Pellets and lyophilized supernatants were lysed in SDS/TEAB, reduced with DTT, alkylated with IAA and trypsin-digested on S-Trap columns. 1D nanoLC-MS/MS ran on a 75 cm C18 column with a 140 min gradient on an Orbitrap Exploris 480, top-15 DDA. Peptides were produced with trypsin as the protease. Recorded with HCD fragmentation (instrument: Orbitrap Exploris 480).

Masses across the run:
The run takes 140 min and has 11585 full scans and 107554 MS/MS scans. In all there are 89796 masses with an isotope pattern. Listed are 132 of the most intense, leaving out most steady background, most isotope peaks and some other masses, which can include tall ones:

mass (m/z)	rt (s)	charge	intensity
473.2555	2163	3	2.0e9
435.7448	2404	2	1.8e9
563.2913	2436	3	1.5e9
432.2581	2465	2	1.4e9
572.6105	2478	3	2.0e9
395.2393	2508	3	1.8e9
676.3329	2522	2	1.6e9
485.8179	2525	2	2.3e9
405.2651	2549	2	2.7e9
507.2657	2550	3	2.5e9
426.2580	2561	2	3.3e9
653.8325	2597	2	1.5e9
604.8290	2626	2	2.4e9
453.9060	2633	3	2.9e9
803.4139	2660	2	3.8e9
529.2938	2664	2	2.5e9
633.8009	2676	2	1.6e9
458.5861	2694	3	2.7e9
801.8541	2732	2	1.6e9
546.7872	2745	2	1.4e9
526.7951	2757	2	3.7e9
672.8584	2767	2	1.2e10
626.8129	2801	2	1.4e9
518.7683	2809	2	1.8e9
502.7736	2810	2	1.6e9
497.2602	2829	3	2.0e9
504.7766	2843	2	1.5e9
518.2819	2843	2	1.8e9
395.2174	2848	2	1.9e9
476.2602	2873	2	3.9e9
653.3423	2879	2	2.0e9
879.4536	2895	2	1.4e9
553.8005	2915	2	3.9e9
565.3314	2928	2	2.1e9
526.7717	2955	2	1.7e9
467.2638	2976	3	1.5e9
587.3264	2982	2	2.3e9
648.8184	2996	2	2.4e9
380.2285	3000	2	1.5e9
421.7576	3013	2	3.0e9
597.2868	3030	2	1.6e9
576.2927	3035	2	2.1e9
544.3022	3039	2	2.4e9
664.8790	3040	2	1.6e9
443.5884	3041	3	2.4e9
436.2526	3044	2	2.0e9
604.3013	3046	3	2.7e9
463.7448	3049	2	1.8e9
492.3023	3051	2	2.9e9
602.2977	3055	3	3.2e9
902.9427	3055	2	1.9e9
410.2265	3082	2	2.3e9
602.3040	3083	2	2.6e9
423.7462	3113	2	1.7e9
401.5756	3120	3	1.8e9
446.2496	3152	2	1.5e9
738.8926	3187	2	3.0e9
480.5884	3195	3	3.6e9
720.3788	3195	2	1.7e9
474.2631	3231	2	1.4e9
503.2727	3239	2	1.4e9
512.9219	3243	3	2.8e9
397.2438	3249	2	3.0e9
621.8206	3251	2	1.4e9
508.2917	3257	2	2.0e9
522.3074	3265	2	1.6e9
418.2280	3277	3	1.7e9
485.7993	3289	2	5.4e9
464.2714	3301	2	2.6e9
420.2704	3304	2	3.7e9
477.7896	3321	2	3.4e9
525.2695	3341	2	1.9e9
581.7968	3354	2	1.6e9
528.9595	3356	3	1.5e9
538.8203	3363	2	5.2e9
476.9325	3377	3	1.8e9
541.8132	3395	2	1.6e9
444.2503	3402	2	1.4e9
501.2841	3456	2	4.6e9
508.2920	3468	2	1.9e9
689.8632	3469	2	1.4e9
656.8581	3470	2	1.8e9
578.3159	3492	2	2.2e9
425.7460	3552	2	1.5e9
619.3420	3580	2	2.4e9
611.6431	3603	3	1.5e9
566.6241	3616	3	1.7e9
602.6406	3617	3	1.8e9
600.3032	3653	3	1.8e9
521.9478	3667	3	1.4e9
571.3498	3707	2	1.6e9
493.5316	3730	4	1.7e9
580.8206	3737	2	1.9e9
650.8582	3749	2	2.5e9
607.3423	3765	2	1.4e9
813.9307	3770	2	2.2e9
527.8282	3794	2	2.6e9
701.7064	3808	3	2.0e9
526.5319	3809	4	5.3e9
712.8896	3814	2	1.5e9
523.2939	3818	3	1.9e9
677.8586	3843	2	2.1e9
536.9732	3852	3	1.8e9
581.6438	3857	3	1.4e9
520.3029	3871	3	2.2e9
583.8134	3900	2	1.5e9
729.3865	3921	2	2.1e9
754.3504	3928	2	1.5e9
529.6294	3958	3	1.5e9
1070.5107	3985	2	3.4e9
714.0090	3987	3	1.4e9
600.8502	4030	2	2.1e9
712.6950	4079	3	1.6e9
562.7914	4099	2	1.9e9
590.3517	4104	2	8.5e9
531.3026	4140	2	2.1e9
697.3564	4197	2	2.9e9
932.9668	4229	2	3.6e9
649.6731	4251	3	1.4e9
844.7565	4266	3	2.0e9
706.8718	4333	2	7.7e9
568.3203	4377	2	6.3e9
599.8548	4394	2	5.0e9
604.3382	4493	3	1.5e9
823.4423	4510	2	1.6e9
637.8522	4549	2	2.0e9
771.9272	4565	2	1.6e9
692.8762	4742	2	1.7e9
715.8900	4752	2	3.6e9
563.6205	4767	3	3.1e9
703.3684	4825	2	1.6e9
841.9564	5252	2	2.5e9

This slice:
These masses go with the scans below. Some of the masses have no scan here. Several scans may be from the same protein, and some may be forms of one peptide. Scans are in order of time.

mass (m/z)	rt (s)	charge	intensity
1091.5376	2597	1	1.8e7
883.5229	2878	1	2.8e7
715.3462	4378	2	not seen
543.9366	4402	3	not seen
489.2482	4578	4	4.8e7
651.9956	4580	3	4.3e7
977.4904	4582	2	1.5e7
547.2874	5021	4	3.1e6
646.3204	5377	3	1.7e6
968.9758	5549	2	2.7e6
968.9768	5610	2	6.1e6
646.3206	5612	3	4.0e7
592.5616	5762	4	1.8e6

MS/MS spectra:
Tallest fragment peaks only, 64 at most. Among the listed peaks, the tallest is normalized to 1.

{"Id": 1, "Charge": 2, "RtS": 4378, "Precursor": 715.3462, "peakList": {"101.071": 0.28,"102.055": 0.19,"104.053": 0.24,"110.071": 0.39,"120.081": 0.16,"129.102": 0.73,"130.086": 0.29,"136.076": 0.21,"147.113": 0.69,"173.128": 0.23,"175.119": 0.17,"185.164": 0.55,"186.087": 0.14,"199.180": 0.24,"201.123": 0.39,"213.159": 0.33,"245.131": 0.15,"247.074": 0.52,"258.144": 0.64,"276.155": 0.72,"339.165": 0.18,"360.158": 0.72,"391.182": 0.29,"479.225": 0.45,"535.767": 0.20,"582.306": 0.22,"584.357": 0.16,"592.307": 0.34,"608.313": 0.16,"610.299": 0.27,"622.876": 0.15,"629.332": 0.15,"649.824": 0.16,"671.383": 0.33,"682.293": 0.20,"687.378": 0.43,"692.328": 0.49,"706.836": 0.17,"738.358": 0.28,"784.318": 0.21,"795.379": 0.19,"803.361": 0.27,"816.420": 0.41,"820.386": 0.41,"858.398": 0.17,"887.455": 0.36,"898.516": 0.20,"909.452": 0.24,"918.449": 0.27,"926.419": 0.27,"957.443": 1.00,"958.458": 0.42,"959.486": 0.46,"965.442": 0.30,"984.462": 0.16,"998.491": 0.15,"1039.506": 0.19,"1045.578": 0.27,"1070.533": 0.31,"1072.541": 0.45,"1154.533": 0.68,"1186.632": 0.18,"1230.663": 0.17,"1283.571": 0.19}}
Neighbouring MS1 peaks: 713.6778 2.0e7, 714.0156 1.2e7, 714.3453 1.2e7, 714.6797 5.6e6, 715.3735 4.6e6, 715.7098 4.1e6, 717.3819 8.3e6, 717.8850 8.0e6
Peak annotations: 101.071 (imm Q); 102.055 (imm E); 104.053 (imm M); 110.071 (imm H); 129.102 (y1-H2O); 130.086 (y1-NH3); 147.113 (y1); 186.087 (int. QG); 245.131 (int. MI); 247.074 (b2); 258.144 (y2-H2O); 276.155 (y2); 360.158 (b3); 391.182 (y3); 479.225 (y8++); 535.767 (y9++); 582.306 (a5); 592.307 (y10++); 610.299 (b5); 649.824 (y11++); 692.328 (y6); 706.836 (p-NH3++); 738.358 (b6); 795.379 (b7); 803.361 (y7-NH3); 820.386 (y7); 926.419 (b8); 957.443 (y8); 1039.506 (b9); 1070.533 (y9); 1154.533 (b10); 1283.571 (b11)
Candidates:
* MDLLHQGMIDEK | firm, 99%

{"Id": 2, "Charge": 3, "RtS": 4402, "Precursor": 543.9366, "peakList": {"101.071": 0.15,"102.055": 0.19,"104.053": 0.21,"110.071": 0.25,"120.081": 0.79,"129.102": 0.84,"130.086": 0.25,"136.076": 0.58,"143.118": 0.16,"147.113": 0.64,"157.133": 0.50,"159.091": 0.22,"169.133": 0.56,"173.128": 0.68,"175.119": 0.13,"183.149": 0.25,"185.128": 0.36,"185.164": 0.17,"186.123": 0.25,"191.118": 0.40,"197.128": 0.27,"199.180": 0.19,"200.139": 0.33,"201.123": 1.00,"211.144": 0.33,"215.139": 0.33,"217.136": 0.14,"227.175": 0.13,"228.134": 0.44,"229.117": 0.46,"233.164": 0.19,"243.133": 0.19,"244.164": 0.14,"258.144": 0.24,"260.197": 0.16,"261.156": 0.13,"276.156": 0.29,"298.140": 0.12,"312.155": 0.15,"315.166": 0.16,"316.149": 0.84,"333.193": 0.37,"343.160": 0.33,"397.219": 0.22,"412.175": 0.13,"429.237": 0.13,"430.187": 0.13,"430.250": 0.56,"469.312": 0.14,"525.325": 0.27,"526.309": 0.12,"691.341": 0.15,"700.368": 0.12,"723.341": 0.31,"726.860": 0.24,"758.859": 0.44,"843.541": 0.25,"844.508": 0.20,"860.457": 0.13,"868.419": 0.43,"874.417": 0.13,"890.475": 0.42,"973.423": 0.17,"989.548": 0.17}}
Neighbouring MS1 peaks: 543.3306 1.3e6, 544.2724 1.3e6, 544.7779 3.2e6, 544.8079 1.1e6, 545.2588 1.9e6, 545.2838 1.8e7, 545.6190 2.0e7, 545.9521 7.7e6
Peak annotations: 101.071 (imm Q); 102.055 (imm E); 104.053 (imm M); 110.071 (imm H); 129.102 (y1-H2O); 130.086 (y1-NH3); 147.113 (y1); 157.133 (a2); 185.128 (b2); 258.144 (y2-H2O); 276.156 (y2); 691.341 (y12-CH4SO++); 723.341 (y12++); 726.860 (y13-CH4SO++); 758.859 (y13++)
Candidates:
* IAMDLLHQGM[Oxidation]IDEK | good, 85%
* IAM[Oxidation]DLLHQGMIDEK | speculative, 5%
The site of the modification is ambiguous.

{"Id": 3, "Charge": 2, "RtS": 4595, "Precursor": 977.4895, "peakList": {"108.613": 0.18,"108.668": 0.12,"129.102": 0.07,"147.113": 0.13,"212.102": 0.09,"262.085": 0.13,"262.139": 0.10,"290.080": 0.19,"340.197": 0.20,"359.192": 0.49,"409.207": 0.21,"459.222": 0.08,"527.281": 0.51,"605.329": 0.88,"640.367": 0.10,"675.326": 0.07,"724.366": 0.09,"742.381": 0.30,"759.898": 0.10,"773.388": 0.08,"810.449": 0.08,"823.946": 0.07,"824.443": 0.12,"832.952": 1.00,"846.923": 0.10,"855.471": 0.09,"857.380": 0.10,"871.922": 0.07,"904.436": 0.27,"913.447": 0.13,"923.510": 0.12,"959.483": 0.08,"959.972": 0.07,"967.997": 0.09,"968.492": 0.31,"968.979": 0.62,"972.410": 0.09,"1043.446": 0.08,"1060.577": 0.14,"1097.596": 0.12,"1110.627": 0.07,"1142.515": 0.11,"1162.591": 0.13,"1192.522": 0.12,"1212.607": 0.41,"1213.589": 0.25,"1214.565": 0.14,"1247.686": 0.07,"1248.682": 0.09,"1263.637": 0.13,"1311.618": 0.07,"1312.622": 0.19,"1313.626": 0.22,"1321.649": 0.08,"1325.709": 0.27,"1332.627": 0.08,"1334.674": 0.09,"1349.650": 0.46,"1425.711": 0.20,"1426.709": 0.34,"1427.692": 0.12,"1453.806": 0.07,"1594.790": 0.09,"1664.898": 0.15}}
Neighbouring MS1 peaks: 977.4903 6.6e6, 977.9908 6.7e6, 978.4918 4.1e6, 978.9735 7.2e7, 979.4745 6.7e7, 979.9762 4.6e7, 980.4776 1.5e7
Peak annotations: 129.102 (y1-H2O); 147.113 (y1); 212.102 (int. PN); 262.085 (a2); 262.139 (y2); 290.080 (b2); 340.197 (int. PNK); 409.207 (y3); 459.222 (int. PVFD); 605.329 (y5); 675.326 (b11++); 742.381 (y6); 773.388 (b13++); 823.946 (y14-H2O++); 824.443 (y14-NH3++); 832.952 (y14++); 846.923 (b14++); 855.471 (y7); 857.380 (b7); 904.436 (b15++); 968.492 (p-H2O++); 968.979 (p-NH3++); 1097.596 (y9); 1321.649 (a11); 1325.709 (y11); 1332.627 (b11-NH3); 1349.650 (b11); 1453.806 (y12); 1664.898 (y14)
Candidates:
* C[Carbamidomethyl]EPNKLDELLHPVFDK | firm, 99%

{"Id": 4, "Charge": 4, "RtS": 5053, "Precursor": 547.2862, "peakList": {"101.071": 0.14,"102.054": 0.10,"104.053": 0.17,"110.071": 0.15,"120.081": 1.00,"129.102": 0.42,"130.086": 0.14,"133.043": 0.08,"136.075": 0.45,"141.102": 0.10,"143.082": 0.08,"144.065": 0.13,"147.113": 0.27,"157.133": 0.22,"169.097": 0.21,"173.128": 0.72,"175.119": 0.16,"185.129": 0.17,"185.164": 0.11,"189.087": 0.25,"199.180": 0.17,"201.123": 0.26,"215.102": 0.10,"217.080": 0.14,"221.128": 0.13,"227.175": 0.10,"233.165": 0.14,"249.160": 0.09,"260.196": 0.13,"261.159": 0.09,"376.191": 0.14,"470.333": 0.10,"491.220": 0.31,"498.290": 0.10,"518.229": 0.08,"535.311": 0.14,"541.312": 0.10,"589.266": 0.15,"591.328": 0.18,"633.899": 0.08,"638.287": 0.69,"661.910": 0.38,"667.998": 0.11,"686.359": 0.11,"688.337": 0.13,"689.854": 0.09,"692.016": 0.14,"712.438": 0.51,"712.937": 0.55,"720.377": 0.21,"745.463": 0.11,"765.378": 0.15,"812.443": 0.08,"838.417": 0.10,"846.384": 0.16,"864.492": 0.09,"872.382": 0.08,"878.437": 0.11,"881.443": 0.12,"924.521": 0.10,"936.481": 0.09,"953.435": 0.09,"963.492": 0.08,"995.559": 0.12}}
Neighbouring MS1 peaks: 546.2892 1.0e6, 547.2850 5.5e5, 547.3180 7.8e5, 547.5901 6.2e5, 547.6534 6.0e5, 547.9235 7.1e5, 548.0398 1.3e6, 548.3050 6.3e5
Peak annotations: 101.071 (imm Q); 102.054 (imm E); 104.053 (imm M); 110.071 (imm H); 157.133 (a2); 175.119 (y1); 185.129 (b2); 591.328 (y5); 667.998 (y17+++); 688.337 (y12-NH3++); 765.378 (y13++); 963.492 (y8)
Candidates:
* IAMDLLHQGMIDEKTALMR | good, 90%

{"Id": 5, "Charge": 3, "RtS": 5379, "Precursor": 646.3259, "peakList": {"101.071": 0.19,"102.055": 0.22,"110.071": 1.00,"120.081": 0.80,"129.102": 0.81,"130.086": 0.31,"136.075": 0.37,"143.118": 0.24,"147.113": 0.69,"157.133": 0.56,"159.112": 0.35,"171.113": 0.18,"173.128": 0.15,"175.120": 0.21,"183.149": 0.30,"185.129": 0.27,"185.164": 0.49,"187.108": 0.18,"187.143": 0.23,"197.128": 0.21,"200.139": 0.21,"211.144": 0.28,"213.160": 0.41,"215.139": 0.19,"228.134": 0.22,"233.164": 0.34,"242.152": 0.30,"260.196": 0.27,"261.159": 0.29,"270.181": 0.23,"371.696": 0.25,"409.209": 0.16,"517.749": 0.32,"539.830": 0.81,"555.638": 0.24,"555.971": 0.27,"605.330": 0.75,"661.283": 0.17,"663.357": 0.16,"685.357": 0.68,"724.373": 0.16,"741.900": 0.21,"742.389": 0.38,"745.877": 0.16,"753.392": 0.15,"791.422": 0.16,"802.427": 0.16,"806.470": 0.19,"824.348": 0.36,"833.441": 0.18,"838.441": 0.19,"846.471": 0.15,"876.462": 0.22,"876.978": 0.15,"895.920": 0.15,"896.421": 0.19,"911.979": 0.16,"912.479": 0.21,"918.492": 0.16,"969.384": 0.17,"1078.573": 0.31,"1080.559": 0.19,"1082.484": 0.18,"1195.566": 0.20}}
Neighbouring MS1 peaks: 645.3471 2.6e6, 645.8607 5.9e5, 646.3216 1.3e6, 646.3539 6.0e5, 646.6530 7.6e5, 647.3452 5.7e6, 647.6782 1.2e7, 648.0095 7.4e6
Peak annotations: 102.055 (imm E); 110.071 (imm H); 120.081 (imm F); 129.102 (y1-H2O); 130.086 (y1-NH3); 147.113 (y1); 371.696 (y6++); 409.209 (y3); 605.330 (y5); 663.357 (y11++); 724.373 (y6-H2O); 742.389 (y6); 838.441 (y7-NH3); 895.920 (b15++); 896.421 (b15++ M+1); 969.384 (b8); 1080.559 (y9-NH3); 1082.484 (b9); 1195.566 (b10)
Candidates:
* C[Carbamidomethyl]EPN[Ammonia-loss]KLDELLHPVFDK | speculative, 35%

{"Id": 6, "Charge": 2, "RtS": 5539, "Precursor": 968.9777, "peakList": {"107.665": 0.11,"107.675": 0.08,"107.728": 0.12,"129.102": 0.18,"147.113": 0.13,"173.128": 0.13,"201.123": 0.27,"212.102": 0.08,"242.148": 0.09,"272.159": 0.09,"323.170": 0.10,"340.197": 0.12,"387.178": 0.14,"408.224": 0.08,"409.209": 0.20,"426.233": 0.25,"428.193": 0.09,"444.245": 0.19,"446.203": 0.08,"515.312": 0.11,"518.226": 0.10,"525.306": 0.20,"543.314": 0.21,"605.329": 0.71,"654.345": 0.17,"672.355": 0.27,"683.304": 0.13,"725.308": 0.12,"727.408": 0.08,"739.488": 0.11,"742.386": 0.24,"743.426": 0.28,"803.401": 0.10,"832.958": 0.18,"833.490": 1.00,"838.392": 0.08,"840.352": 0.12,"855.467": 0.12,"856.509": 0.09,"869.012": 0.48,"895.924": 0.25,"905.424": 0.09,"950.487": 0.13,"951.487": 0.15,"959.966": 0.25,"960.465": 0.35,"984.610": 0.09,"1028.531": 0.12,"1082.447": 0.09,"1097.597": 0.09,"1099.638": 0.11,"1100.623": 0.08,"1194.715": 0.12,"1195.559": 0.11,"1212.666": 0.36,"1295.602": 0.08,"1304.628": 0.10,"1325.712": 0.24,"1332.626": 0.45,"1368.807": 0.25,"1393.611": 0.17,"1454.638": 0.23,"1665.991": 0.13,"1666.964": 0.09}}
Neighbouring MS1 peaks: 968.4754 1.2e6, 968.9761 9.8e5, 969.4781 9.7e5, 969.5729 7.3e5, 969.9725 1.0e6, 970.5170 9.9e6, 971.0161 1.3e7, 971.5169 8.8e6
Relative to scan 3, the neutral mass is about 17.02 Da lighter. The peaks in common include scan 3's y1, y3, y5, y6, y7, y9 and y11. Moved by the same mass, divided by the ion's charge: that scan's b7 to 840.352, b11 to 1332.626, b15++ to 895.924.
Peak annotations: 129.102 (y1-H2O); 147.113 (y1); 323.170 (int. PN[Ammonia-loss]K); 409.209 (y3); 605.329 (y5); 654.345 (y11-H2O++); 727.408 (y12++); 742.386 (y6); 840.352 (b7); 855.467 (y7); 895.924 (b15++); 959.966 (p-H2O++); 960.465 (p-NH3++); 1097.597 (y9); 1195.559 (b10); 1304.628 (a11); 1325.712 (y11); 1332.626 (b11)
Candidates:
* C[Carbamidomethyl]EPN[Ammonia-loss]KLDELLHPVFDK | tentative, 50%

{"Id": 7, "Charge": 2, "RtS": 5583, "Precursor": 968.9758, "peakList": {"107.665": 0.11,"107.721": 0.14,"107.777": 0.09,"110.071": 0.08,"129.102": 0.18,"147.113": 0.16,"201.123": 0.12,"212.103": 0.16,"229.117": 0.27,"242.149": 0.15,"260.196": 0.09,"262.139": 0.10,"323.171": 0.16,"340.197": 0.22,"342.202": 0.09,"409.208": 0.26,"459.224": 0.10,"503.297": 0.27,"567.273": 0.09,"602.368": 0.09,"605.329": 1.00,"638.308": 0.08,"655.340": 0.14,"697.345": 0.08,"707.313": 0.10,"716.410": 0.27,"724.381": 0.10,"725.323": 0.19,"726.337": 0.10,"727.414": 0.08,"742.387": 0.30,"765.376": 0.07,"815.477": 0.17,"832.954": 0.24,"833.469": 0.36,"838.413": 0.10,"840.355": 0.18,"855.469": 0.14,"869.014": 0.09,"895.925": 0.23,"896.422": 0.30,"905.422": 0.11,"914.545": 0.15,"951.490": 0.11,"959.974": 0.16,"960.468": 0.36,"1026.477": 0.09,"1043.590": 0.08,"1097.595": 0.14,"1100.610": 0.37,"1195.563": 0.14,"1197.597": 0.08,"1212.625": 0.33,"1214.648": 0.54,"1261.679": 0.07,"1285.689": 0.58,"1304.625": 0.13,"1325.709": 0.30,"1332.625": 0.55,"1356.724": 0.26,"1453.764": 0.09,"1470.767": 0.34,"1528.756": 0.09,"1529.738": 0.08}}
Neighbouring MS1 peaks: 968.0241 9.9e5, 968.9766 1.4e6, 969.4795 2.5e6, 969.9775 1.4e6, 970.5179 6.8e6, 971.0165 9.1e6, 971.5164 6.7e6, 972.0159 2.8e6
Peak annotations: 110.071 (imm H); 129.102 (y1-H2O); 147.113 (y1); 201.123 (int. LD-CO); 229.117 (int. LD); 262.139 (y2); 323.171 (int. PN[Ammonia-loss]K); 409.208 (y3); 459.224 (int. PVFD); 605.329 (y5); 707.313 (b6-H2O); 724.381 (y6-H2O); 725.323 (b6); 742.387 (y6); 838.413 (b14++); 840.355 (b7); 855.469 (y7); 895.925 (b15++); 896.422 (b15++ M+1); 959.974 (p-H2O++); 960.468 (p-NH3++); 1097.595 (y9); 1195.563 (b10); 1212.625 (y10); 1304.625 (a11); 1325.709 (y11); 1332.625 (b11); 1528.756 (b13)
Candidates:
* C[Carbamidomethyl]EPN[Ammonia-loss]KLDELLHPVFDK | tentative, 40%

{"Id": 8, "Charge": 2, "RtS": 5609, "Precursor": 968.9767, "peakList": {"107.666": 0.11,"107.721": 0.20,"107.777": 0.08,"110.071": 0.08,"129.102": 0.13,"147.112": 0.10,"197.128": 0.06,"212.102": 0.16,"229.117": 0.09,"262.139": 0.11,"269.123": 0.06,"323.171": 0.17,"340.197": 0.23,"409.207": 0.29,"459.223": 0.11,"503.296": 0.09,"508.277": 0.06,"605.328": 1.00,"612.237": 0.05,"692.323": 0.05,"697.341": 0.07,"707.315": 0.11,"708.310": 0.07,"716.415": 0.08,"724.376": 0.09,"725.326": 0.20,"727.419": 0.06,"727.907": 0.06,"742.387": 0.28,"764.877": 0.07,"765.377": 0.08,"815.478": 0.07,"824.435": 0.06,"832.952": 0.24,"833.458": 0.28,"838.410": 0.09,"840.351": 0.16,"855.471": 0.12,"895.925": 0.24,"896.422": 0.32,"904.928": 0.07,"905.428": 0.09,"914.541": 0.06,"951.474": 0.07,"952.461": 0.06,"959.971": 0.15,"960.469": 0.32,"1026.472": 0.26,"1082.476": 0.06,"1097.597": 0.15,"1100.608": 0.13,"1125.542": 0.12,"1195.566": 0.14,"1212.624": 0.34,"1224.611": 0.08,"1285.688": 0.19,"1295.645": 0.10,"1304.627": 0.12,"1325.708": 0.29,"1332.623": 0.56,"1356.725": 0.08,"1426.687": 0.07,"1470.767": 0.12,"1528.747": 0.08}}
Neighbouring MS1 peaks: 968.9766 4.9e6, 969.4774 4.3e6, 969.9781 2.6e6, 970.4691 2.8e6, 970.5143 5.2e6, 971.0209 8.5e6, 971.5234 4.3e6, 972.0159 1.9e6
Against scan 3, this peptide measures about 17.03 Da lighter. Recurring here: scan 3's y2, y3, y5, y6, y7, y9, y11 and y14++. Shifted by that mass, divided by the ion's charge: that scan's b7 to 840.351, b11 to 1332.623, b13++ to 764.877, b14++ to 838.410, b15++ to 895.925.
Peak annotations: 110.071 (imm H); 129.102 (y1-H2O); 147.112 (y1); 197.128 (int. PV); 212.102 (int. PN); 229.117 (int. LD); 262.139 (y2); 340.197 (int. PNK); 409.207 (y3); 459.223 (int. PVFD); 508.277 (y4); 605.328 (y5); 612.237 (b5); 707.315 (b6-H2O); 724.376 (y6-H2O); 725.326 (b6); 742.387 (y6); 764.877 (b13++); 765.377 (b13++ M+1); 824.435 (y14-NH3++); 832.952 (y14++); 833.458 (y14++ M+1); 838.410 (b14++); 840.351 (b7); 855.471 (y7); 895.925 (b15++); 896.422 (b15++ M+1); 959.971 (p-H2O++); 960.469 (p-NH3++); 1082.476 (b9); 1097.597 (y9); 1195.566 (b10); 1212.624 (y10); 1304.627 (a11); 1325.708 (y11); 1332.623 (b11); 1528.747 (b13)
Candidates:
* C[Pyro-carbamidomethyl]EPNKLDELLHPVFDK | fair, 75%

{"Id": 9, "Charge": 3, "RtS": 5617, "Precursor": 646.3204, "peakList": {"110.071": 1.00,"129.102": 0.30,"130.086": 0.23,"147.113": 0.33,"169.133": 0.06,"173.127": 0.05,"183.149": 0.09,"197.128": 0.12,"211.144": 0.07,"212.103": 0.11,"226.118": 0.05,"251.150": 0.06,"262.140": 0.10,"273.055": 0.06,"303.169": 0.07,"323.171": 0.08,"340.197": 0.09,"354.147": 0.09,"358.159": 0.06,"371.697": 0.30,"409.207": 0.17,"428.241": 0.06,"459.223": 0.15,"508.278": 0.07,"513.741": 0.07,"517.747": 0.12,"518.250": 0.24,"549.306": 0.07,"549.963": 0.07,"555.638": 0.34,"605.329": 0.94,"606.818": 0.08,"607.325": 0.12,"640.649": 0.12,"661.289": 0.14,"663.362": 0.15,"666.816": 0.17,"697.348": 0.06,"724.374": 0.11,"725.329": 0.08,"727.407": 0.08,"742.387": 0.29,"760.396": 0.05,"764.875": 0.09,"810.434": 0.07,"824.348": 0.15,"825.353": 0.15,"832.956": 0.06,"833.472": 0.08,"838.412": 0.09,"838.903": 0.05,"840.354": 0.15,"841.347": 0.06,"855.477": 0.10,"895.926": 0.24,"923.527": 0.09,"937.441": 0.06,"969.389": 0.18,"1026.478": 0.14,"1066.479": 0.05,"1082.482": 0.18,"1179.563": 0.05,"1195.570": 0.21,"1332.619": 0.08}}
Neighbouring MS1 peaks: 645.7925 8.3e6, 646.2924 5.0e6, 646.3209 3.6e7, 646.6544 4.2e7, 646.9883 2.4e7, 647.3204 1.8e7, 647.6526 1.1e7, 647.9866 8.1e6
Against scan 3, the neutral mass is about 17.03 Da lighter. Shared peaks include that scan's y1, y2, y3, y5, y6, y7 and y14++. Moved by the same mass, divided by the ion's charge: that scan's b2 to 273.055, b7 to 840.354, b11 to 1332.619, b11++ to 666.816, b13++ to 764.875.
Peak annotations: 110.071 (imm H); 129.102 (y1-H2O); 130.086 (y1-NH3); 147.113 (y1); 169.133 (int. PV-CO); 197.128 (int. PV); 212.103 (int. PN); 251.150 (int. LH); 262.140 (y2); 273.055 (b2); 303.169 (y5++); 340.197 (int. PNK); 358.159 (int. LDE); 371.697 (y6++); 409.207 (y3); 428.241 (y7++); 459.223 (int. PVFD); 508.278 (y4); 549.306 (y9++); 555.638 (y14+++); 605.329 (y5); 606.818 (y10++); 607.325 (y10++ M+1); 640.649 (p-NH3+++); 663.362 (y11++); 666.816 (b11++); 697.348 (int. PNKLDE); 724.374 (y6-H2O); 725.329 (b6); 727.407 (y12++); 742.387 (y6); 764.875 (b13++); 832.956 (y14++); 838.412 (b14++); 840.354 (b7); 855.477 (y7); 895.926 (b15++); 969.389 (b8); 1082.482 (b9); 1195.570 (b10); 1332.619 (b11)
Candidates:
* C[Pyro-carbamidomethyl]EPNKLDELLHPVFDK | fair, 75%

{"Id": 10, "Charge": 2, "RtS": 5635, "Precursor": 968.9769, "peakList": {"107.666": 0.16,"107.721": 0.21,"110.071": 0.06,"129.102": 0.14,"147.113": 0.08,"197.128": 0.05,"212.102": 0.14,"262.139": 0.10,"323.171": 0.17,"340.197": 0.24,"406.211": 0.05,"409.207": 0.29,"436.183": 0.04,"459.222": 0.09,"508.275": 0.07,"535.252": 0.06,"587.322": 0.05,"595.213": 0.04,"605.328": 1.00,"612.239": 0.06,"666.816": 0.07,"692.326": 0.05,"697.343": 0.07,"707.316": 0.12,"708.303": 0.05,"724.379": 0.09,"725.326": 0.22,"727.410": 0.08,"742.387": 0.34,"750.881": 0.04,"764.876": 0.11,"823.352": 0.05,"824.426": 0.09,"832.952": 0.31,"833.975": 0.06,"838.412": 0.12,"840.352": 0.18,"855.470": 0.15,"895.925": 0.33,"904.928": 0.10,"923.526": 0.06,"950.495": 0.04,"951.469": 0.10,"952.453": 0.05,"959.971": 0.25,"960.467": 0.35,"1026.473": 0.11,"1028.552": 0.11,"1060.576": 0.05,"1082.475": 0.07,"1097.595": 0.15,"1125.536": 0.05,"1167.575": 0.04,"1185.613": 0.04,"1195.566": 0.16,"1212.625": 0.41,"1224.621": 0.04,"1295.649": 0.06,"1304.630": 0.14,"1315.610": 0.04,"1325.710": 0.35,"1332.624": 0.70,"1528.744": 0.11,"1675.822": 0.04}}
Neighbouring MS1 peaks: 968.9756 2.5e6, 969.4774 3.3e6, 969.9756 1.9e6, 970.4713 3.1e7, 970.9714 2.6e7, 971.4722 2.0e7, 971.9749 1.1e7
Compared with scan 3, the neutral mass is about 17.03 Da lighter. Shared peaks include scan 3's y2, y3, y5, y6, y7, y9, y11 and y14++. Shifted by that mass, divided by the ion's charge: that scan's b7 to 840.352, b11 to 1332.624, b11++ to 666.816, b13++ to 764.876, b14++ to 838.412.
Peak annotations: 110.071 (imm H); 129.102 (y1-H2O); 147.113 (y1); 197.128 (int. PV); 212.102 (int. PN); 262.139 (y2); 340.197 (int. PNK); 409.207 (y3); 459.222 (int. PVFD); 508.275 (y4); 587.322 (y5-H2O); 595.213 (b5-NH3); 605.328 (y5); 612.239 (b5); 666.816 (b11++); 707.316 (b6-H2O); 708.303 (b6-NH3); 724.379 (y6-H2O); 725.326 (b6); 727.410 (y12++); 742.387 (y6); 764.876 (b13++); 832.952 (y14++); 838.412 (b14++); 840.352 (b7); 855.470 (y7); 895.925 (b15++); 959.971 (p-H2O++); 960.467 (p-NH3++); 1082.475 (b9); 1097.595 (y9); 1167.575 (a10); 1195.566 (b10); 1212.625 (y10); 1304.630 (a11); 1325.710 (y11); 1332.624 (b11); 1528.744 (b13); 1675.822 (b14)
Candidates:
* C[Pyro-carbamidomethyl]EPNKLDELLHPVFDK | fair, 75%

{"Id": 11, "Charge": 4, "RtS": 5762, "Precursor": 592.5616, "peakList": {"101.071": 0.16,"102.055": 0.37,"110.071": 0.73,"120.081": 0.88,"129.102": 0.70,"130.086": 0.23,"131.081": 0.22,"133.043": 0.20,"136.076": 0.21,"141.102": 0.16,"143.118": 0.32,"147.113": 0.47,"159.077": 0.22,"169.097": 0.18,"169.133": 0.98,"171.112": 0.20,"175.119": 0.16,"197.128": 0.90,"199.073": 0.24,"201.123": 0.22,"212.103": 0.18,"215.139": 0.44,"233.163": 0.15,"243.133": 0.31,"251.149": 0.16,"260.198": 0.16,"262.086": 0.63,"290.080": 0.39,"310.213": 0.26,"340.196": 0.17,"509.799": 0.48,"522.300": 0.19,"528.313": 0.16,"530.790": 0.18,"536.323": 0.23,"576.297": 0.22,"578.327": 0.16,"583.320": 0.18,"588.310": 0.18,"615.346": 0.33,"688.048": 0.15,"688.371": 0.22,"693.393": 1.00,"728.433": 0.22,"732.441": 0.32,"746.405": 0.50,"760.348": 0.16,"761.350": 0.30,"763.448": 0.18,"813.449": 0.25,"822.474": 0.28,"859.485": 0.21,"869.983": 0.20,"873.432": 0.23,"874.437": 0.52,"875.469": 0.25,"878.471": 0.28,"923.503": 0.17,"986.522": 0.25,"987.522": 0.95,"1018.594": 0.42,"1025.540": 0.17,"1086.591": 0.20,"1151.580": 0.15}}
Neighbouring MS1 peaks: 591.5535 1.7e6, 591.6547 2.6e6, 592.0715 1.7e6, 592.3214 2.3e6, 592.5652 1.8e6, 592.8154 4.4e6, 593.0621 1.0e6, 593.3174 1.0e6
Relative to scan 3, the neutral mass is about 413.25 Da heavier. The peaks in common include that scan's b2 and y1. Moved by the same mass: scan 3's y3 to 822.474 (y7 here), y5 to 1018.594 (y9 here).
Peak annotations: 102.055 (imm E); 110.071 (imm H); 120.081 (imm F); 129.102 (y1-H2O); 130.086 (y1-NH3); 133.043 (a1); 147.113 (y1); 260.198 (y2); 262.086 (a2); 290.080 (b2); 340.196 (int. PNK); 509.799 (y9++); 578.327 (y10++); 588.310 (p-NH3++++); 688.371 (int. PVFDKT); 693.393 (y18+++); 813.449 (y14++); 822.474 (y7); 869.983 (y15++); 1018.594 (y9)
Candidates:
* C[Carbamidomethyl]EPNKLDELLHPVFDKTALK | good, 90%

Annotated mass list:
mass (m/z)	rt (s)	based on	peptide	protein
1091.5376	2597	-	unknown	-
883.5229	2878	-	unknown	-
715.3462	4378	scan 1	MDLLHQGMIDEK	Pyruvate, phosphate dikinase (A0A412PJ88)
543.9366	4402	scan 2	IAMDLLHQGM[Oxidation]IDEK (site uncertain)	Pyruvate, phosphate dikinase (A0A412PJ88)
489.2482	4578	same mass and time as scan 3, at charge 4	C[Carbamidomethyl]EPNKLDELLHPVFDK	Pyruvate, phosphate dikinase (A0A412PJ88)
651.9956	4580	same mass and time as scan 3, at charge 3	C[Carbamidomethyl]EPNKLDELLHPVFDK	Pyruvate, phosphate dikinase (A0A412PJ88)
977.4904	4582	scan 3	C[Carbamidomethyl]EPNKLDELLHPVFDK	Pyruvate, phosphate dikinase (A0A412PJ88)
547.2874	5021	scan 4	IAMDLLHQGMIDEKTALMR	Pyruvate, phosphate dikinase (A0A412PJ88)
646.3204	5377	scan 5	C[Carbamidomethyl]EPN[Ammonia-loss]KLDELLHPVFDK (only a guess)	Pyruvate, phosphate dikinase (A0A412PJ88), if the peptide is right
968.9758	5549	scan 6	C[Carbamidomethyl]EPN[Ammonia-loss]KLDELLHPVFDK (uncertain)	Pyruvate, phosphate dikinase (A0A412PJ88), if the peptide is right
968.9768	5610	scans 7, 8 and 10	C[Pyro-carbamidomethyl]EPNKLDELLHPVFDK (uncertain)	Pyruvate, phosphate dikinase (A0A412PJ88), if the peptide is right
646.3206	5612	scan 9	C[Pyro-carbamidomethyl]EPNKLDELLHPVFDK (uncertain)	Pyruvate, phosphate dikinase (A0A412PJ88), if the peptide is right
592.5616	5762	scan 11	C[Carbamidomethyl]EPNKLDELLHPVFDKTALK	Pyruvate, phosphate dikinase (A0A412PJ88)

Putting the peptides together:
- Scans 1, 2, 3, 4 and 11: 5 peptides of Pyruvate, phosphate dikinase (DWX27_00465, A0A412PJ88, Bacteroides intestinalis). These scans cover residues 383-421 of its 908 residues. Scans 5, 6, 7, 8, 9 and 10 may belong here too.